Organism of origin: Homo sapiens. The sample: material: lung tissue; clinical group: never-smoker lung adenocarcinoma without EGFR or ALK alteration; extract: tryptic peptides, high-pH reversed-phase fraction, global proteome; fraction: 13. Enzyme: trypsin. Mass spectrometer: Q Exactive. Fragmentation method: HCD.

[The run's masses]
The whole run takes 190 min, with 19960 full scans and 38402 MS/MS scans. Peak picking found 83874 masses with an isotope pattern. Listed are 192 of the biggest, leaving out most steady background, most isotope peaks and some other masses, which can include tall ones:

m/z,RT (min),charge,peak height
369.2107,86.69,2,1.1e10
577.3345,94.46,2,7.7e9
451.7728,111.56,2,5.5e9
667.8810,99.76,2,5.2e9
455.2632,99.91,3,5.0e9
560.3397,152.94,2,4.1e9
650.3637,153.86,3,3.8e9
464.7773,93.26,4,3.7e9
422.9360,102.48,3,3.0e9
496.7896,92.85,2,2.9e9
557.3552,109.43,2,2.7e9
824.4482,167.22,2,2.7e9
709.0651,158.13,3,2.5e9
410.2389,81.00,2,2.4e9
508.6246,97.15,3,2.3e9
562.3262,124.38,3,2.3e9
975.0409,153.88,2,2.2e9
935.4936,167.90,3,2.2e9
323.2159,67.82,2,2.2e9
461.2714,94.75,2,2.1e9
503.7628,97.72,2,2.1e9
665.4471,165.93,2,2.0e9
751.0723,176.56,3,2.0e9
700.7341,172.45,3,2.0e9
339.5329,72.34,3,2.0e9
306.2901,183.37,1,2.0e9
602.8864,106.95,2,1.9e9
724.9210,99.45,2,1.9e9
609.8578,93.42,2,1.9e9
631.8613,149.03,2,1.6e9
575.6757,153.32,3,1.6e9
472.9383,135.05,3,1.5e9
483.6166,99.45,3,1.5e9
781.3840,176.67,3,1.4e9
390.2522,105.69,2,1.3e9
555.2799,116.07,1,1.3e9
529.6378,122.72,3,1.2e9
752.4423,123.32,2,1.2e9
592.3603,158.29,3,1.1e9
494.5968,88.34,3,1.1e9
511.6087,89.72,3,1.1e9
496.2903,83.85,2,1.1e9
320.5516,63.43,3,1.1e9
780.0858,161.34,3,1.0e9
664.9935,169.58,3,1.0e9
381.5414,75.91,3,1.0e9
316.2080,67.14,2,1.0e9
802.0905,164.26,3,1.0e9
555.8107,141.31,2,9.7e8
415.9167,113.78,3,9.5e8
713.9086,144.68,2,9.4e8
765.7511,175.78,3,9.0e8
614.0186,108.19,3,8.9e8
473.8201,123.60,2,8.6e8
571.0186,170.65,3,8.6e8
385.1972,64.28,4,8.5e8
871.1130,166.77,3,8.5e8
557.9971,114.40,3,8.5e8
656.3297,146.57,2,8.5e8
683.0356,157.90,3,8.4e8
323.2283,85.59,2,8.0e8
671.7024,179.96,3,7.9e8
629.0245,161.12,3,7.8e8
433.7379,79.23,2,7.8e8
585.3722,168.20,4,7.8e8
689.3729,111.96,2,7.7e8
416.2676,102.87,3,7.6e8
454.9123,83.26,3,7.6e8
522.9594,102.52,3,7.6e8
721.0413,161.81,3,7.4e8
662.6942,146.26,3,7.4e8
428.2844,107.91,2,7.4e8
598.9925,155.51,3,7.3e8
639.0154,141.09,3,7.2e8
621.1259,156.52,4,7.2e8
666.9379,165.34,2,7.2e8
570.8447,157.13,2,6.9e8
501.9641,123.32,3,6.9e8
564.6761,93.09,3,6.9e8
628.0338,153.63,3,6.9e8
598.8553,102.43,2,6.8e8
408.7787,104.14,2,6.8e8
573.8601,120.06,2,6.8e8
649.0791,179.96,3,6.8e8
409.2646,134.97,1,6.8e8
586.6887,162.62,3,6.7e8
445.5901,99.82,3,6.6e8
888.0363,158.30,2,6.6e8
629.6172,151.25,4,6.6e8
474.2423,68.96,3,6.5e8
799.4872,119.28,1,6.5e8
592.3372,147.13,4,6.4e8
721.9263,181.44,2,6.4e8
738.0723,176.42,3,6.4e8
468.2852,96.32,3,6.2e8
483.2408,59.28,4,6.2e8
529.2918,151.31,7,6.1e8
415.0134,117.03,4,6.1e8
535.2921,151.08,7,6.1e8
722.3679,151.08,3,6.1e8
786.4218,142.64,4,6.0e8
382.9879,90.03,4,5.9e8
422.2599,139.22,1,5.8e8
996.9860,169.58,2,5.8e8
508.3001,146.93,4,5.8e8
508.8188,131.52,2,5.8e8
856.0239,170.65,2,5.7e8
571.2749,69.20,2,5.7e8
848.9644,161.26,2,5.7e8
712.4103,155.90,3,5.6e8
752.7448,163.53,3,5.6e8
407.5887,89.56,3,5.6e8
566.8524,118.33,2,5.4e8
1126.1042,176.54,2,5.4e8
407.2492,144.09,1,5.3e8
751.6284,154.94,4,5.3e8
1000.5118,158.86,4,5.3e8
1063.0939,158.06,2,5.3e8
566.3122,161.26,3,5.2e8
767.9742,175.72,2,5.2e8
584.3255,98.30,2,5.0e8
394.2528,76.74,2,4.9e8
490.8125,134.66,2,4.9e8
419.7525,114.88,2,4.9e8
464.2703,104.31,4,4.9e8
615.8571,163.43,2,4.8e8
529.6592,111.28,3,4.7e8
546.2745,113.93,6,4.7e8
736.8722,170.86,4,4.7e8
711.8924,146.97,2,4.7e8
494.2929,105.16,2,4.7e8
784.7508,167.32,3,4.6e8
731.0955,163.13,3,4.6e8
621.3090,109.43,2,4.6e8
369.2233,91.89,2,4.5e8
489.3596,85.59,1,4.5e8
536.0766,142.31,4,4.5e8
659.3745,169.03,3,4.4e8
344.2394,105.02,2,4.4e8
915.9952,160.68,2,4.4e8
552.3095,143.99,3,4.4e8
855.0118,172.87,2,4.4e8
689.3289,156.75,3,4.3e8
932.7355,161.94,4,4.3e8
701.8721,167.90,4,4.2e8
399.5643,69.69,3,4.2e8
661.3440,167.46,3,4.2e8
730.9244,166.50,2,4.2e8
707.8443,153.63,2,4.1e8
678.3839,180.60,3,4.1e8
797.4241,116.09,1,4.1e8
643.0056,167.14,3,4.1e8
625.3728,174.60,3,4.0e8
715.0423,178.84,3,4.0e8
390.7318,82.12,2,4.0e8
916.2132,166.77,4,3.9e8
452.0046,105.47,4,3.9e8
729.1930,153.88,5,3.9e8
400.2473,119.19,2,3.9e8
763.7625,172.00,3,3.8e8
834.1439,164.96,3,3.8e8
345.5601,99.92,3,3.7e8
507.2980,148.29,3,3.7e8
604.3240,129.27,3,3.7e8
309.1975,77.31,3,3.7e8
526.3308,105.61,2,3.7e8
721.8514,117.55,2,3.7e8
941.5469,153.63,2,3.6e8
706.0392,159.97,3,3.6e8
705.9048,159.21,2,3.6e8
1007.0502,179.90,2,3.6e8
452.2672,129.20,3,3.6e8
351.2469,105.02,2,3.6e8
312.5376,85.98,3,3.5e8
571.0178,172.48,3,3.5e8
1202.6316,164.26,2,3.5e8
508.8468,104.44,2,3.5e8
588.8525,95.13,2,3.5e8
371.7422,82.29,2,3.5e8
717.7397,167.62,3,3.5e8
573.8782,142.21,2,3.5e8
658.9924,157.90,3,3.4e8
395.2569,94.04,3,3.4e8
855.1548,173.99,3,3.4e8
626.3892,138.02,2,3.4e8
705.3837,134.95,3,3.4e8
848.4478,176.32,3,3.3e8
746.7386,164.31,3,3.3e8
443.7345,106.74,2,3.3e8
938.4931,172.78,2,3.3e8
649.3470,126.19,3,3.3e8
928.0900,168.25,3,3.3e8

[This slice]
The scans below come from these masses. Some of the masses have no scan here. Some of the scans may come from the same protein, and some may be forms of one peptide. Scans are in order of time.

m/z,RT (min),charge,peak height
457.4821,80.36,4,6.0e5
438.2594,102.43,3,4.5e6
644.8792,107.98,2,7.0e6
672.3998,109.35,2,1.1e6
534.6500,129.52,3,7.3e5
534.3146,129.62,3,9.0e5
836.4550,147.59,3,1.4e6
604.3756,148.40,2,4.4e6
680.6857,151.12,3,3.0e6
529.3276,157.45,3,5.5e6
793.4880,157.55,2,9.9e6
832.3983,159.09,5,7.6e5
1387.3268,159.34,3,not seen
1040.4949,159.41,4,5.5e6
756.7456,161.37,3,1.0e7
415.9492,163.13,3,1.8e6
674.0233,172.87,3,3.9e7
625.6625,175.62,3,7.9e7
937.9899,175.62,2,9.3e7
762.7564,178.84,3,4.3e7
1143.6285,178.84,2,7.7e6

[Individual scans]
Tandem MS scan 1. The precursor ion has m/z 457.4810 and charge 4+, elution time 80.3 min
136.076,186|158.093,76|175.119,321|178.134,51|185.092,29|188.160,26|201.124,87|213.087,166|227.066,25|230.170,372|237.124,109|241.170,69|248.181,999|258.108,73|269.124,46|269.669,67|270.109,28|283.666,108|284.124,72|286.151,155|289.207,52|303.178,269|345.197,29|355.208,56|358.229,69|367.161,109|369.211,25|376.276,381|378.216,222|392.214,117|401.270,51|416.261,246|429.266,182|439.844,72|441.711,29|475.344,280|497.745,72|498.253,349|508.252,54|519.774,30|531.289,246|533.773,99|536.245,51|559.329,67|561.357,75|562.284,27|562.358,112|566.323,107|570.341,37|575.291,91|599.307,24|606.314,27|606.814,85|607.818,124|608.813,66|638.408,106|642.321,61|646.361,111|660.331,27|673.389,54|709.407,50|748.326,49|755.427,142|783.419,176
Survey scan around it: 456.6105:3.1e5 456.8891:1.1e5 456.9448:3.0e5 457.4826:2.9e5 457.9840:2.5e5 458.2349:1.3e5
Matched peaks: 158.093 is y_1-17, 175.119 is y_1, 230.170 is cleaved tag, 284.124 is int(PDA), 286.151 is y_2-17, 303.178 is y_2, 392.214 is b_5^2+, 416.261 is y_3, 498.253 is b_7^2+, 531.289 is y_4, 533.773 is b_8^2+, 559.329 is b_3, 575.291 is b_9-18^2+, 642.321 is y_5-18, 646.361 is b_4, 660.331 is y_5, 755.427 is a_5, 783.419 is b_5
Likeliest peptide: [+229.1629]-LSESHPDATEDLQR
Probability: 99%
From: Spectrin alpha chain, erythrocytic 1 (SPTA1, P02549)

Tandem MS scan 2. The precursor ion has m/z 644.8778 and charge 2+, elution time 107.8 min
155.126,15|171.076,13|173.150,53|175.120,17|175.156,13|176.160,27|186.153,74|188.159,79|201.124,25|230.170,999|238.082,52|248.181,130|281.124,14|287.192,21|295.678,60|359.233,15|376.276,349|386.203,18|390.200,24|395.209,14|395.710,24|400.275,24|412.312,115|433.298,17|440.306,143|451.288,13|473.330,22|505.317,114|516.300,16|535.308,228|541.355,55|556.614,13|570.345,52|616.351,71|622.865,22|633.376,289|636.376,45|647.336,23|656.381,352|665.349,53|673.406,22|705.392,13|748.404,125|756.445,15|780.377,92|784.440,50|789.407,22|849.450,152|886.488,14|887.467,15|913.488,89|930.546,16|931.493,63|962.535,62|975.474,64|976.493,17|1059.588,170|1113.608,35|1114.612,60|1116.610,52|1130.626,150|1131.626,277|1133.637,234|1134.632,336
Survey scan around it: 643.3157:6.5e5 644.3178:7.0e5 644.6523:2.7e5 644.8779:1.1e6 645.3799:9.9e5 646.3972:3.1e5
Matched peaks: 230.170 is cleaved tag, 376.276 is y_1, 412.312 is a_2, 440.306 is b_2, 505.317 is y_2, 541.355 is b_3, 616.351 is y_3-17, 633.376 is y_3, 656.381 is b_4, 748.404 is y_4, 756.445 is a_5, 784.440 is b_5, 849.450 is y_5, 913.488 is b_6, 962.535 is y_6
Likeliest peptide: [+229.1629]-PLTDQEK[+229.1629]
Probability: 99%
From: Glycogen phosphorylase, liver form (PYGL, P06737)

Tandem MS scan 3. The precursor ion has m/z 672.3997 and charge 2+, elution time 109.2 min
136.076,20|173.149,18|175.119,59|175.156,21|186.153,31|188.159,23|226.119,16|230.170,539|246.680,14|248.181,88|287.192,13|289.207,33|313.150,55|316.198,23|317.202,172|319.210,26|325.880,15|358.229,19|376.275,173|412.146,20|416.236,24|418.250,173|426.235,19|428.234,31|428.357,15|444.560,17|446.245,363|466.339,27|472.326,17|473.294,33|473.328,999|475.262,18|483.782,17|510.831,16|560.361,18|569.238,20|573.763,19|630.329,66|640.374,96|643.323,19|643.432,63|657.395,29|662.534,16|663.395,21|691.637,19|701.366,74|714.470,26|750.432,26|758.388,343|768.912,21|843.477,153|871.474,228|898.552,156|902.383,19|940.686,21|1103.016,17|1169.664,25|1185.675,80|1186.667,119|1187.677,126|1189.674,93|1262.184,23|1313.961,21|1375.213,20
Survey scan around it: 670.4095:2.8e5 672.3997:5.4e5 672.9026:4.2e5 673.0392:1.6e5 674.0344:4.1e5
Matched peaks: 230.170 is cleaved tag, 289.207 is a_1, 313.150 is int(PSAG), 317.202 is b_1, 376.275 is y_1, 418.250 is a_2, 426.235 is int(PSAGI), 428.234 is b_2-18, 446.245 is b_2, 473.328 is y_2, 630.329 is b_4, 643.432 is y_4, 663.395 is prec-18^2+, 701.366 is b_5, 714.470 is y_5, 758.388 is b_6, 843.477 is a_7, 871.474 is b_7, 898.552 is y_7
Likeliest peptide: [+229.1629]-SEPSAGIPK[+229.1629]
Probability: 99%
From: Protein PRRC2C (PRRC2C, Q9Y520)

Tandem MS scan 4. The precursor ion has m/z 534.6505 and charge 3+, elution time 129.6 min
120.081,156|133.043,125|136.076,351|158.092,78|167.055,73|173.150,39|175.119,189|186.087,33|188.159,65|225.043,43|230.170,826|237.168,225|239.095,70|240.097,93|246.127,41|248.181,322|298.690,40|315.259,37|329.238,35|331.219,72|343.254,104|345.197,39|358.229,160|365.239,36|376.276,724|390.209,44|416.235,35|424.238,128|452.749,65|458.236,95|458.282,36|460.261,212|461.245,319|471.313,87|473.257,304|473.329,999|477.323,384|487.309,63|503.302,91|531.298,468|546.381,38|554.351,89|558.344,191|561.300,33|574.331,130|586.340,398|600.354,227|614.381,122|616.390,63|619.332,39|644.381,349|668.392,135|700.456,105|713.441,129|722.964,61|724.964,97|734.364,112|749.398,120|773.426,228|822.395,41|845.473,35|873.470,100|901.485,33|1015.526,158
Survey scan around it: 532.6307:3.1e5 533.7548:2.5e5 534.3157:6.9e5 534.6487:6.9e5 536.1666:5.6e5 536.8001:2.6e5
Matched peaks: 230.170 is cleaved tag, 237.168 is y_2^2+, 331.219 is b_1, 376.276 is y_1, 460.261 is b_2, 473.329 is y_2, 503.302 is a_3, 531.298 is b_3, 616.390 is a_4, 644.381 is b_4, 700.456 is y_5, 773.426 is b_5, 901.485 is b_6, 1015.526 is b_8
Likeliest peptide: [+229.1629]-TEALEQGGLPK[+229.1629] isolated at M+1
Probability: 99%
From: Cyclin-dependent kinase 7 (CDK7, P50613)

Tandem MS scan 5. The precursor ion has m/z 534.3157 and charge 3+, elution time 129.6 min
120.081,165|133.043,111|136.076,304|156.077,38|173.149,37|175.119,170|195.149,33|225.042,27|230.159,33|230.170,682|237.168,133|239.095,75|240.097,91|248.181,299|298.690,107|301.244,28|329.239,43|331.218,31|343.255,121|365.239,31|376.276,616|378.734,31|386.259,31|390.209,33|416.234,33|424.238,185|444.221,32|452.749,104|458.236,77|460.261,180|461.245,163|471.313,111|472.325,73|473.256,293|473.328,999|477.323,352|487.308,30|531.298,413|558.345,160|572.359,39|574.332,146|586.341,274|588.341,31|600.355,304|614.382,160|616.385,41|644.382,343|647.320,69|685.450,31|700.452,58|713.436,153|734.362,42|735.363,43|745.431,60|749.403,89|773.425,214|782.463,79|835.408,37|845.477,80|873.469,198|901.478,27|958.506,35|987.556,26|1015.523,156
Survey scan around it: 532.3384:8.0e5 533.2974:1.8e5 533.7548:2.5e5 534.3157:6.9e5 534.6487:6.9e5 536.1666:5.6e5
Matched peaks: 230.170 is cleaved tag, 237.168 is y_2^2+, 331.218 is b_1, 376.276 is y_1, 460.261 is b_2, 473.328 is y_2, 531.298 is b_3, 616.385 is a_4, 644.382 is b_4, 700.452 is y_5, 745.431 is a_5, 773.425 is b_5, 901.478 is b_6, 958.506 is b_7, 1015.523 is b_8
Likeliest peptide: [+229.1629]-TEALEQGGLPK[+229.1629]
Probability: 99%
From: Cyclin-dependent kinase 7 (CDK7, P50613)

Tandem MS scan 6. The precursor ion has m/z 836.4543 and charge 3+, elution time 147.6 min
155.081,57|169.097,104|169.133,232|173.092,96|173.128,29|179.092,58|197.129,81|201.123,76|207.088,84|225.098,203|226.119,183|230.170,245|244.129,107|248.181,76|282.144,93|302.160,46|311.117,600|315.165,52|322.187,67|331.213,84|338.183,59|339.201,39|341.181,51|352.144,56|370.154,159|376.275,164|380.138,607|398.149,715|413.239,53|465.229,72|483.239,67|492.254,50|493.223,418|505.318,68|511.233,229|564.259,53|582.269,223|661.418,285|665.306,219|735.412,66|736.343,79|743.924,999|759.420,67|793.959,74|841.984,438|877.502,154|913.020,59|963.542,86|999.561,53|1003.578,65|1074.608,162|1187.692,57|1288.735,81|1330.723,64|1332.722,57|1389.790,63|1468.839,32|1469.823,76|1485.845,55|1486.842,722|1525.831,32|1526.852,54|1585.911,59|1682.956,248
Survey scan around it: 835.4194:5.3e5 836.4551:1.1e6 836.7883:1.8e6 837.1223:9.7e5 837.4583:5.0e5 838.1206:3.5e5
Matched peaks: 155.081 is int(AT-18), 169.097 is int(AP), 169.133 is int(PV-28), 173.092 is int(AT), 173.128 is int(SL-28), 197.129 is int(PV), 201.123 is int(SL), 207.088 is int(HS-18), 225.098 is int(HS), 226.119 is int(ATA-18), 230.170 is cleaved tag, 244.129 is int(ATA), 311.117 is b_2, 315.165 is int(ATAA), 331.213 is y_3^2+, 338.183 is int(HSL), 339.201 is int(AAPV), 341.181 is int(TAAP), 370.154 is a_3, 376.275 is y_1, 380.138 is b_3-18, 398.149 is b_3, 413.239 is int(PTTL), 483.239 is a_4, 493.223 is b_4-18, 505.318 is y_2, 511.233 is b_4, 564.259 is b_5-18, 582.269 is b_5, 661.418 is y_3, 665.306 is b_6-18, 735.412 is y_11-17^2+, 736.343 is b_7-18, 743.924 is y_11^2+, 759.420 is y_4-17, 841.984 is y_13^2+, 877.502 is y_14^2+, 913.020 is y_15^2+, 963.542 is y_16^2+, 1003.578 is y_6, 1074.608 is y_7, 1187.692 is y_8, 1288.735 is y_9, 1389.790 is y_10, 1468.839 is y_11-18, 1469.823 is y_11-17, 1486.842 is y_11, 1585.911 is y_12, 1682.956 is y_13
Likeliest peptide: [+42.0106]-MHSLATAAPVPTTLAQVDREK[+229.1629]
Probability: 99%
From: CCR4-NOT transcription complex subunit 9 (CNOT9, Q92600)

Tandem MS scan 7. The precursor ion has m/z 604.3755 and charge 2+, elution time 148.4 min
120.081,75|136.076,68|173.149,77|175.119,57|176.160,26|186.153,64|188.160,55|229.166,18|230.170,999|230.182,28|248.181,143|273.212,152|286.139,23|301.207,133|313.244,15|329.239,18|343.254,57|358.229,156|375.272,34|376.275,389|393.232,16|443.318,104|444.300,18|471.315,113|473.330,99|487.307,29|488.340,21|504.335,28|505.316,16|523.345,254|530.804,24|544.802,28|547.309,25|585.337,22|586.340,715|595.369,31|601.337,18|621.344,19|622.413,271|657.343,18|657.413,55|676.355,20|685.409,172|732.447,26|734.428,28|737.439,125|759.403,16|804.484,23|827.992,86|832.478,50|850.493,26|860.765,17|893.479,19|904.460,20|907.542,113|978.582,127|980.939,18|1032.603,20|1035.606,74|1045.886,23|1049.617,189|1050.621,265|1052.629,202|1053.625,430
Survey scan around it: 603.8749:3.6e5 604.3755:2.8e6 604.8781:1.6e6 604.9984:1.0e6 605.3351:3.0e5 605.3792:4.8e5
Matched peaks: 120.081 is Imm-F, 230.170 is cleaved tag, 273.212 is a_1, 286.139 is int(GLD), 301.207 is b_1, 358.229 is b_2, 376.275 is y_1, 443.318 is a_3, 471.315 is b_3, 523.345 is y_2, 586.340 is b_4, 595.369 is prec-18^2+, 622.413 is y_3, 657.413 is a_5, 685.409 is b_5, 737.439 is y_4, 804.484 is a_6, 832.478 is b_6, 907.542 is y_6
Likeliest peptide: [+229.1629]-AGLDVFK[+229.1629]
Probability: 99%
From: Inactive N-acetylated-alpha-linked acidic dipeptidase-like protein 2 (NAALADL2, Q58DX5)

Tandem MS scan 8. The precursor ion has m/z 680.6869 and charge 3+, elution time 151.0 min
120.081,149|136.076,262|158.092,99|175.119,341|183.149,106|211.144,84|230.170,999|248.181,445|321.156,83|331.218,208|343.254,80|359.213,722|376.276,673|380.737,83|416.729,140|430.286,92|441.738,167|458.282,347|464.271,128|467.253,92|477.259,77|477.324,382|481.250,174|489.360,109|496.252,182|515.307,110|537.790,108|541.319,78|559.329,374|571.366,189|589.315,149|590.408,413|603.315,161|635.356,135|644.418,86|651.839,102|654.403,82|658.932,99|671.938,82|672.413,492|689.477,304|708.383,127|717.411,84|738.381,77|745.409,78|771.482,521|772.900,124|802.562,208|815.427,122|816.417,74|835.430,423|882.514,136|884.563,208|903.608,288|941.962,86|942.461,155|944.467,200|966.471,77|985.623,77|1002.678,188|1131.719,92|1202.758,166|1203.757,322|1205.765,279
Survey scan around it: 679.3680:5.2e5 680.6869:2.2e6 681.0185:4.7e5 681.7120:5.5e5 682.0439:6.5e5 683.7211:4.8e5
Matched peaks: 120.081 is Imm-F, 136.076 is Imm-Y, 158.092 is y_1-17, 175.119 is y_1, 230.170 is cleaved tag, 321.156 is y_2-17, 359.213 is b_4^2+, 416.729 is b_5^2+, 464.271 is b_2, 481.250 is b_6^2+, 496.252 is y_4, 537.790 is b_7^2+, 603.315 is b_8^2+, 651.839 is b_9^2+, 708.383 is b_10^2+, 738.381 is y_6, 772.900 is b_11^2+, 815.427 is b_5-17, 816.417 is b_12^2+, 835.430 is y_7, 944.467 is b_6-17, 966.471 is y_8
Likeliest peptide: [+229.1629]-SFPRDELMPLESAYR
Probability: 99%
From: Cartilage-associated protein (CRTAP, O75718)

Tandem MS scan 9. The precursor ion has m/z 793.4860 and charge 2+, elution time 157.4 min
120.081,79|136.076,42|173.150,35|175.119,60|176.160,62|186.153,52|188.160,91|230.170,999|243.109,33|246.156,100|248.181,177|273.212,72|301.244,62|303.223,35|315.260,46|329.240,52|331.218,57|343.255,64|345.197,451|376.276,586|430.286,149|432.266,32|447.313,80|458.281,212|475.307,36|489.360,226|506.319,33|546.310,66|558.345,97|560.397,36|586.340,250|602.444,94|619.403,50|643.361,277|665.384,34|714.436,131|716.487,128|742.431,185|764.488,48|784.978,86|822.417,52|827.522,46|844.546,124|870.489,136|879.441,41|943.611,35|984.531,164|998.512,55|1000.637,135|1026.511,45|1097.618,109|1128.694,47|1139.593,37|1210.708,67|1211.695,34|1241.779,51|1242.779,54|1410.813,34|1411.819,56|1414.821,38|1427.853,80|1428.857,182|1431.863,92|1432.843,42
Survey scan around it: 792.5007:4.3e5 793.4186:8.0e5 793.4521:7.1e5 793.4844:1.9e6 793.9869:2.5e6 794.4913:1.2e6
Matched peaks: 230.170 is cleaved tag, 243.109 is int(QN), 345.197 is b_1, 376.276 is y_1, 430.286 is a_2, 458.281 is b_2, 489.360 is y_2, 558.345 is a_3, 586.340 is b_3, 602.444 is y_3, 643.361 is b_4, 714.436 is a_5, 716.487 is y_4, 742.431 is b_5, 784.978 is prec-17^2+, 827.522 is y_5-17, 844.546 is y_5, 870.489 is b_6, 943.611 is y_6, 984.531 is b_7, 1000.637 is y_7, 1097.618 is b_8, 1128.694 is y_8, 1210.708 is b_9, 1241.779 is y_9, 1242.779 is y_9 13C
Likeliest peptide: [+229.1629]-DLQGVQNLLK[+229.1629]
Probability: 99%
From: Spectrin alpha chain, erythrocytic 1 (SPTA1, P02549)

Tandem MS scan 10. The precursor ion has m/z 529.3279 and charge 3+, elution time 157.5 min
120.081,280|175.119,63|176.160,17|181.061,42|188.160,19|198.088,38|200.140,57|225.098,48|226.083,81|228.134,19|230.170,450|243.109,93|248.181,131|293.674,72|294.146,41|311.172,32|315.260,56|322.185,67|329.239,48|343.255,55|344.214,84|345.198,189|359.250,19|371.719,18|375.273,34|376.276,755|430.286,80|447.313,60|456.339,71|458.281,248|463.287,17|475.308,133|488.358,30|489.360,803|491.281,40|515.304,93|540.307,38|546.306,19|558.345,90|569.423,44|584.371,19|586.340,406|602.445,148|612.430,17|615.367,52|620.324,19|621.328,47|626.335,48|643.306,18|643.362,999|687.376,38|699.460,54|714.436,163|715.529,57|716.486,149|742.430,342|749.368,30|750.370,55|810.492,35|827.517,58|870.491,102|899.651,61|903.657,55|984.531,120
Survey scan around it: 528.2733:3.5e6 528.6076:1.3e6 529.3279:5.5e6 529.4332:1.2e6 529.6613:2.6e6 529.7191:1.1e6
Same neutral mass as scan 9, in a different charge state and at about the same time. The peaks in common include scan 9's b_4, b_5, b_6, b_7, y_1, y_2, y_3 and y_4.
Matched peaks: 200.140 is int(VQ-28), 228.134 is int(VQ), 230.170 is cleaved tag, 243.109 is int(QN), 345.198 is b_1, 359.250 is y_1-17, 376.276 is y_1, 430.286 is a_2, 458.281 is b_2, 489.360 is y_2, 558.345 is a_3, 586.340 is b_3, 602.445 is y_3, 615.367 is a_4, 626.335 is b_4-17, 643.362 is b_4, 699.460 is y_4-17, 714.436 is a_5, 716.486 is y_4, 742.430 is b_5, 827.517 is y_5-17, 870.491 is b_6, 984.531 is b_7
Likeliest peptide: [+229.1629]-DLQGVQNLLK[+229.1629]
Probability: 99%
From: Spectrin alpha chain, erythrocytic 1 (SPTA1, P02549)

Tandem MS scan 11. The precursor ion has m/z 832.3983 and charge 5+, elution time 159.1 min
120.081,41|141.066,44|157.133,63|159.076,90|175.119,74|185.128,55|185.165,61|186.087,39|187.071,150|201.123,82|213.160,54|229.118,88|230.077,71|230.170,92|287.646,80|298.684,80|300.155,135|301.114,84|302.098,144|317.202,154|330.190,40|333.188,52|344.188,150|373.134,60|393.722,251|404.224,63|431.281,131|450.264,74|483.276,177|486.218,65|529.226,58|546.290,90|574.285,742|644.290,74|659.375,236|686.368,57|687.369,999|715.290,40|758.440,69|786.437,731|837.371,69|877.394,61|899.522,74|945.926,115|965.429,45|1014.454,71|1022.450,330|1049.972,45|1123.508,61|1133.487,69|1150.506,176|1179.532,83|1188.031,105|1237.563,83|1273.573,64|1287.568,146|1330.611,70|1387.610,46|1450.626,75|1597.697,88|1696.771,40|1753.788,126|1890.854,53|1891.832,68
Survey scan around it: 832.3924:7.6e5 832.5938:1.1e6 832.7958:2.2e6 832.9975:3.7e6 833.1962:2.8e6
Matched peaks: 120.081 is Imm-F, 141.066 is int(AS-18), 157.133 is int(LA-28), 159.076 is int(AS), 175.119 is y_1, 185.128 is int(LA), 185.165 is int(IV-28), 186.087 is int(NA), 187.071 is int(AD), 201.123 is int(DL-28), 213.160 is int(IV), 229.118 is int(DL), 230.077 is int(DN), 230.170 is cleaved tag, 300.155 is int(LAD), 301.114 is int(DNA), 302.098 is int(DAD), 317.202 is b_1, 333.188 is y_3, 373.134 is int(ADAD), 404.224 is y_4, 546.290 is a_3, 574.285 is b_3, 644.290 is y_11^2+, 659.375 is a_4, 687.369 is b_4, 758.440 is a_5, 786.437 is b_5, 837.371 is y_7, 877.394 is y_15^2+, 899.522 is b_6, 945.926 is y_16^2+, 965.429 is y_8, 1014.454 is y_17^2+, 1022.450 is y_9, 1049.972 is y_18^2+, 1123.508 is y_19^2+, 1133.487 is y_10-17, 1150.506 is y_10, 1188.031 is y_20^2+, 1237.563 is y_21^2+, 1287.568 is y_11, 1387.610 is y_24^2+, 1450.626 is y_12, 1597.697 is y_13, 1696.771 is y_14, 1753.788 is y_15, 1890.854 is y_16
Likeliest peptide: [+229.1629]-SPC[+57.0215]IVLADADLDNAVEFAHHGVFYHQGQC[+57.0215]C[+57.0215]IAASR
Probability: 99%
From: Aldehyde dehydrogenase 1A1 (ALDH1A1, P00352)

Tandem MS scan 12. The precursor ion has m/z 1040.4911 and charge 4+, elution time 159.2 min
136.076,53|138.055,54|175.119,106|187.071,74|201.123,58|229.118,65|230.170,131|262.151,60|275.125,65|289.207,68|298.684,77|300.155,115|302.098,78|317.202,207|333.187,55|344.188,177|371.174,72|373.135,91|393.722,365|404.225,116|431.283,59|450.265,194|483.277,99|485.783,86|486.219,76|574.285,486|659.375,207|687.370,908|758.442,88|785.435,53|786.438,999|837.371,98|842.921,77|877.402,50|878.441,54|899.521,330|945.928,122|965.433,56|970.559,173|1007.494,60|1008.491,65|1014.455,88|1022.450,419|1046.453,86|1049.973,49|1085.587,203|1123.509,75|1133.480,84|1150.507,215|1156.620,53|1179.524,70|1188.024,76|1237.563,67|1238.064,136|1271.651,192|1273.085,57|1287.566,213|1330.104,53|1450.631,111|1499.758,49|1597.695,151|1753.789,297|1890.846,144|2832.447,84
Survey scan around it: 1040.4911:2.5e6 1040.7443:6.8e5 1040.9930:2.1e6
Matched peaks: 136.076 is Imm-Y, 175.119 is y_1, 187.071 is int(AD), 201.123 is int(DL-28), 229.118 is int(DL), 230.170 is cleaved tag, 262.151 is y_2, 275.125 is int(HH), 289.207 is a_1, 300.155 is int(LAD), 302.098 is int(DAD), 317.202 is b_1, 333.187 is y_3, 371.174 is int(PC[+57.0215]I), 373.135 is int(ADAD), 404.225 is y_4, 574.285 is b_3, 659.375 is a_4, 687.370 is b_4, 758.442 is a_5, 786.438 is b_5, 837.371 is y_7, 877.402 is y_15^2+, 899.521 is b_6, 945.928 is y_16^2+, 965.433 is y_8, 970.559 is b_7, 1014.455 is y_17^2+, 1022.450 is y_9, 1049.973 is y_18^2+, 1085.587 is b_8, 1123.509 is y_19^2+, 1133.480 is y_10-17, 1150.507 is y_10, 1156.620 is b_9, 1179.524 is y_20-17^2+, 1188.024 is y_20^2+, 1237.563 is y_21^2+, 1238.064 is y_21^2+ 13C, 1271.651 is b_10, 1273.085 is y_22^2+, 1287.566 is y_11, 1330.104 is y_23^2+, 1450.631 is y_12, 1499.758 is b_12, 1597.695 is y_13, 1753.789 is y_15, 1890.846 is y_16
Likeliest peptide: [+229.1629]-SPC[+57.0215]IVLADADLDNAVEFAHHGVFYHQGQC[+57.0215]C[+57.0215]IAASR isolated at M+1
Probability: 90%
Next best: [+229.1629]-SPC[+57.0215]IVLADADLDN[+0.9840]AVEFAHHGVFYHQGQC[+57.0215]C[+57.0215]IAASR, probability 5%
The 1 Da shift has two readings: isotope or deamidation.
From: Aldehyde dehydrogenase 1A1 (ALDH1A1, P00352)

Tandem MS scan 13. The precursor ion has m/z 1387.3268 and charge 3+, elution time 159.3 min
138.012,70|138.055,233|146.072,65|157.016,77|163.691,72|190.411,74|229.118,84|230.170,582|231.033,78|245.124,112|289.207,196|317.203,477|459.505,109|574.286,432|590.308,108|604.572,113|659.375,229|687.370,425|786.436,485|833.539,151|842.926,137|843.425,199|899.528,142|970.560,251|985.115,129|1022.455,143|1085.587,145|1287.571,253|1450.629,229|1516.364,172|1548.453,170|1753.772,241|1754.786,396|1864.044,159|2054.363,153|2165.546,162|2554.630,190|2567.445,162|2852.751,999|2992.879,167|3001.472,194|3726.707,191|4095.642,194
Matched peaks: 230.170 is cleaved tag, 245.124 is y_2-17, 289.207 is a_1, 317.203 is b_1, 574.286 is b_3, 659.375 is a_4, 687.370 is b_4, 786.436 is b_5, 899.528 is b_6, 970.560 is b_7, 1022.455 is y_9, 1085.587 is b_8, 1287.571 is y_11, 1450.629 is y_12, 3726.707 is y_33-18
Likeliest peptide: [+229.1629]-SPC[+57.0215]IVLADADLDNAVEFAHHGVFYHQGQC[+57.0215]C[+57.0215]IAASR isolated at M+2
Probability: 90%
From: Aldehyde dehydrogenase 1A1 (ALDH1A1, P00352)

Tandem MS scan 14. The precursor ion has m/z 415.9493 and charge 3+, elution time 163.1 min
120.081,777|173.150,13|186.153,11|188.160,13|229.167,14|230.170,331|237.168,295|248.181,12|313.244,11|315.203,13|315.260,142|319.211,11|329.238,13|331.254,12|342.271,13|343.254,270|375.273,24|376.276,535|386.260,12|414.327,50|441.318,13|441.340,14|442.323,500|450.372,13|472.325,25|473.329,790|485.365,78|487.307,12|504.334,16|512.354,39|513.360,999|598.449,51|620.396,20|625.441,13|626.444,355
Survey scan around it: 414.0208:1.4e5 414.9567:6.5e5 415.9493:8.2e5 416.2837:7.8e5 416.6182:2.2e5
Matched peaks: 120.081 is Imm-F, 230.170 is cleaved tag, 237.168 is y_2^2+, 315.260 is a_1, 343.254 is b_1, 376.276 is y_1, 414.327 is a_2, 442.323 is b_2, 473.329 is y_2, 485.365 is a_3, 513.360 is b_3, 598.449 is a_4, 620.396 is y_3, 626.444 is b_4
Likeliest peptide: [+229.1629]-IVALFPK[+229.1629]
Probability: 99%
From: Glycogen phosphorylase, liver form (PYGL, P06737)

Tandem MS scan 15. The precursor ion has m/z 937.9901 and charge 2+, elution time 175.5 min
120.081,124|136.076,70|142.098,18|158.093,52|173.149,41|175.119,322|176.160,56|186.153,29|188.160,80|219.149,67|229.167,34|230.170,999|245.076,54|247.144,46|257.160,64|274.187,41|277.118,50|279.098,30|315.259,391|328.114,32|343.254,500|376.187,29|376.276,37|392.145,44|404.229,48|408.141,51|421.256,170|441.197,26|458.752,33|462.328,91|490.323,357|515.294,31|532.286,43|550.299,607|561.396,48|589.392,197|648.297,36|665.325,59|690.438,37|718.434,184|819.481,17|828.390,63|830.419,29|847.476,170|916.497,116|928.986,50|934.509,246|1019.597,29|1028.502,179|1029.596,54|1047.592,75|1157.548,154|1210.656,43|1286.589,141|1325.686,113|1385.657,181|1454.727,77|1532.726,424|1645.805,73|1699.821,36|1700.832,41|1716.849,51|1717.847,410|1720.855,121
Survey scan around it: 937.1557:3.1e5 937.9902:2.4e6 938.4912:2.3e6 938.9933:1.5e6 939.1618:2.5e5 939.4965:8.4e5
Matched peaks: 120.081 is Imm-F, 136.076 is Imm-Y, 158.093 is y_1-17, 175.119 is y_1, 219.149 is int(FV-28), 230.170 is cleaved tag, 245.076 is int(DE), 247.144 is int(FV), 257.160 is y_2-17, 274.187 is y_2, 277.118 is int(EF), 279.098 is int(YD), 315.259 is a_1, 343.254 is b_1, 376.187 is int(FVE), 392.145 is int(DEF), 404.229 is y_3-17, 408.141 is int(YDE), 421.256 is y_3, 462.328 is a_2, 490.323 is b_2, 532.286 is y_4-18, 550.299 is y_4, 561.396 is a_3, 589.392 is b_3, 648.297 is y_5-17, 665.325 is y_5, 690.438 is a_4, 718.434 is b_4, 819.481 is a_5, 828.390 is y_6, 847.476 is b_5, 916.497 is b_6-18, 928.986 is prec-18^2+, 934.509 is b_6, 1019.597 is a_7, 1028.502 is y_8, 1047.592 is b_7, 1157.548 is y_9, 1210.656 is b_8, 1286.589 is y_10, 1325.686 is b_9, 1385.657 is y_11, 1454.727 is b_10, 1532.726 is y_12
Likeliest peptide: [+229.1629]-IFVEESIYDEFVR
Probability: 99%
From: Aldehyde dehydrogenase 1A1 (ALDH1A1, P00352)

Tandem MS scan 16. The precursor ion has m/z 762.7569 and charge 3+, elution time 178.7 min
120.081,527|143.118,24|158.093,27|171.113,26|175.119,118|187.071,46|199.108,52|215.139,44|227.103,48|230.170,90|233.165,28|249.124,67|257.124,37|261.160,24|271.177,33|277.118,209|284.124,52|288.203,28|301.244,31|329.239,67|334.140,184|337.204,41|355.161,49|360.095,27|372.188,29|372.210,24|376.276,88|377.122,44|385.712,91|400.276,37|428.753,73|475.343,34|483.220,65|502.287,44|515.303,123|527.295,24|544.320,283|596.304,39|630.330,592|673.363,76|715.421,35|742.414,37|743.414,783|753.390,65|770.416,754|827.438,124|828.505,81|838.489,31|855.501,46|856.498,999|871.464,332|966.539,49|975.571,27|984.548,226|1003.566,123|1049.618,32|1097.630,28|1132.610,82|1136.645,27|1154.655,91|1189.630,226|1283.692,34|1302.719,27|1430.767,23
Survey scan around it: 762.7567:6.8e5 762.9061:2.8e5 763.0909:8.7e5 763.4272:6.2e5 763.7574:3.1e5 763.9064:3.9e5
Matched peaks: 120.081 is Imm-F, 143.118 is int(GL-28), 158.093 is y_1-17, 171.113 is int(GL), 175.119 is y_1, 187.071 is int(AD), 199.108 is int(TP), 215.139 is int(LT), 227.103 is int(PE), 230.170 is cleaved tag, 233.165 is int(LF-28), 249.124 is int(FE-28), 257.124 is int(GAQ), 261.160 is int(LF), 271.177 is y_2-17, 277.118 is int(FE), 284.124 is int(PEG), 288.203 is y_2, 301.244 is a_1, 329.239 is b_1, 334.140 is int(FEG), 355.161 is int(PEGA), 385.712 is y_7^2+, 400.276 is b_2, 483.220 is int(PEGAQ), 515.303 is b_3, 527.295 is y_5-17, 544.320 is y_5, 596.304 is int(PEGAQI), 630.330 is b_4, 673.363 is y_6, 715.421 is a_5, 743.414 is b_5, 753.390 is y_7-17, 770.416 is y_7, 828.505 is a_6, 838.489 is b_6-18, 856.498 is b_6, 871.464 is y_8, 966.539 is y_9-18, 975.571 is a_7, 984.548 is y_9, 1003.566 is b_7, 1097.630 is y_10, 1132.610 is b_8, 1136.645 is y_11-18, 1154.655 is y_11, 1189.630 is b_9, 1283.692 is y_12, 1302.719 is b_10, 1430.767 is y_13
Likeliest peptide: [+229.1629]-VADDLLFEGLLTPEGAQIR
Probability: 99%
From: Spectrin alpha chain, erythrocytic 1 (SPTA1, P02549)

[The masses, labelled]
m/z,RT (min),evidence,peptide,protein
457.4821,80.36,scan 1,[+229.1629]-LSESHPDATEDLQR,SPTA1
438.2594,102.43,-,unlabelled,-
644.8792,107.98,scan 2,[+229.1629]-PLTDQEK[+229.1629],PYGL
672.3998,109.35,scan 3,[+229.1629]-SEPSAGIPK[+229.1629],PRRC2C
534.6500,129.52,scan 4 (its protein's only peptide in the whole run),[+229.1629]-TEALEQGGLPK[+229.1629] isolated at M+1,CDK7 (rests on one peptide)
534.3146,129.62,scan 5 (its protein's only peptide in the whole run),[+229.1629]-TEALEQGGLPK[+229.1629],CDK7 (rests on one peptide)
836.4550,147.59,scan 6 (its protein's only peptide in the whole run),[+42.0106]-MHSLATAAPVPTTLAQVDREK[+229.1629],CNOT9 (rests on one peptide)
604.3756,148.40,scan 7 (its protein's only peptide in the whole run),[+229.1629]-AGLDVFK[+229.1629],NAALADL2 (rests on one peptide)
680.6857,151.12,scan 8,[+229.1629]-SFPRDELMPLESAYR,CRTAP
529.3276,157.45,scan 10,[+229.1629]-DLQGVQNLLK[+229.1629],SPTA1
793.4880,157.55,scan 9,[+229.1629]-DLQGVQNLLK[+229.1629],SPTA1
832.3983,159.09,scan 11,[+229.1629]-SPC[+57.0215]IVLADADLDNAVEFAHHGVFYHQGQC[+57.0215]C[+57.0215]IAASR,ALDH1A1
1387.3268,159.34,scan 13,[+229.1629]-SPC[+57.0215]IVLADADLDNAVEFAHHGVFYHQGQC[+57.0215]C[+57.0215]IAASR isolated at M+2,ALDH1A1
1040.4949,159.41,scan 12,[+229.1629]-SPC[+57.0215]IVLADADLDNAVEFAHHGVFYHQGQC[+57.0215]C[+57.0215]IAASR isolated at M+1,ALDH1A1
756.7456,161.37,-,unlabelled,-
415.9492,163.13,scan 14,[+229.1629]-IVALFPK[+229.1629],PYGL
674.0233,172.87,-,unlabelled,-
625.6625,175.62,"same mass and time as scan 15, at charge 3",[+229.1629]-IFVEESIYDEFVR,ALDH1A1
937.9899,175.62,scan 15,[+229.1629]-IFVEESIYDEFVR,ALDH1A1
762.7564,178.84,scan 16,[+229.1629]-VADDLLFEGLLTPEGAQIR,SPTA1
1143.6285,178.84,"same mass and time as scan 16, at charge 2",[+229.1629]-VADDLLFEGLLTPEGAQIR,SPTA1

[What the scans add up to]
- Scans 1, 9, 10 and 16: 3 peptides of Spectrin alpha chain, erythrocytic 1 (SPTA1, P02549). These scans cover residues 1140-1158, 1249-1262 and 1744-1753 of its 2419 residues.
- Scans 2 and 14: 2 peptides of Glycogen phosphorylase, liver form (PYGL, P06737). These scans cover residues 4-10 and 415-421 of its 847 residues.
- Scans 11, 12, 13 and 15: 2 peptides of Aldehyde dehydrogenase 1A1 (ALDH1A1, P00352). These scans cover residues 274-321 of its 501 residues.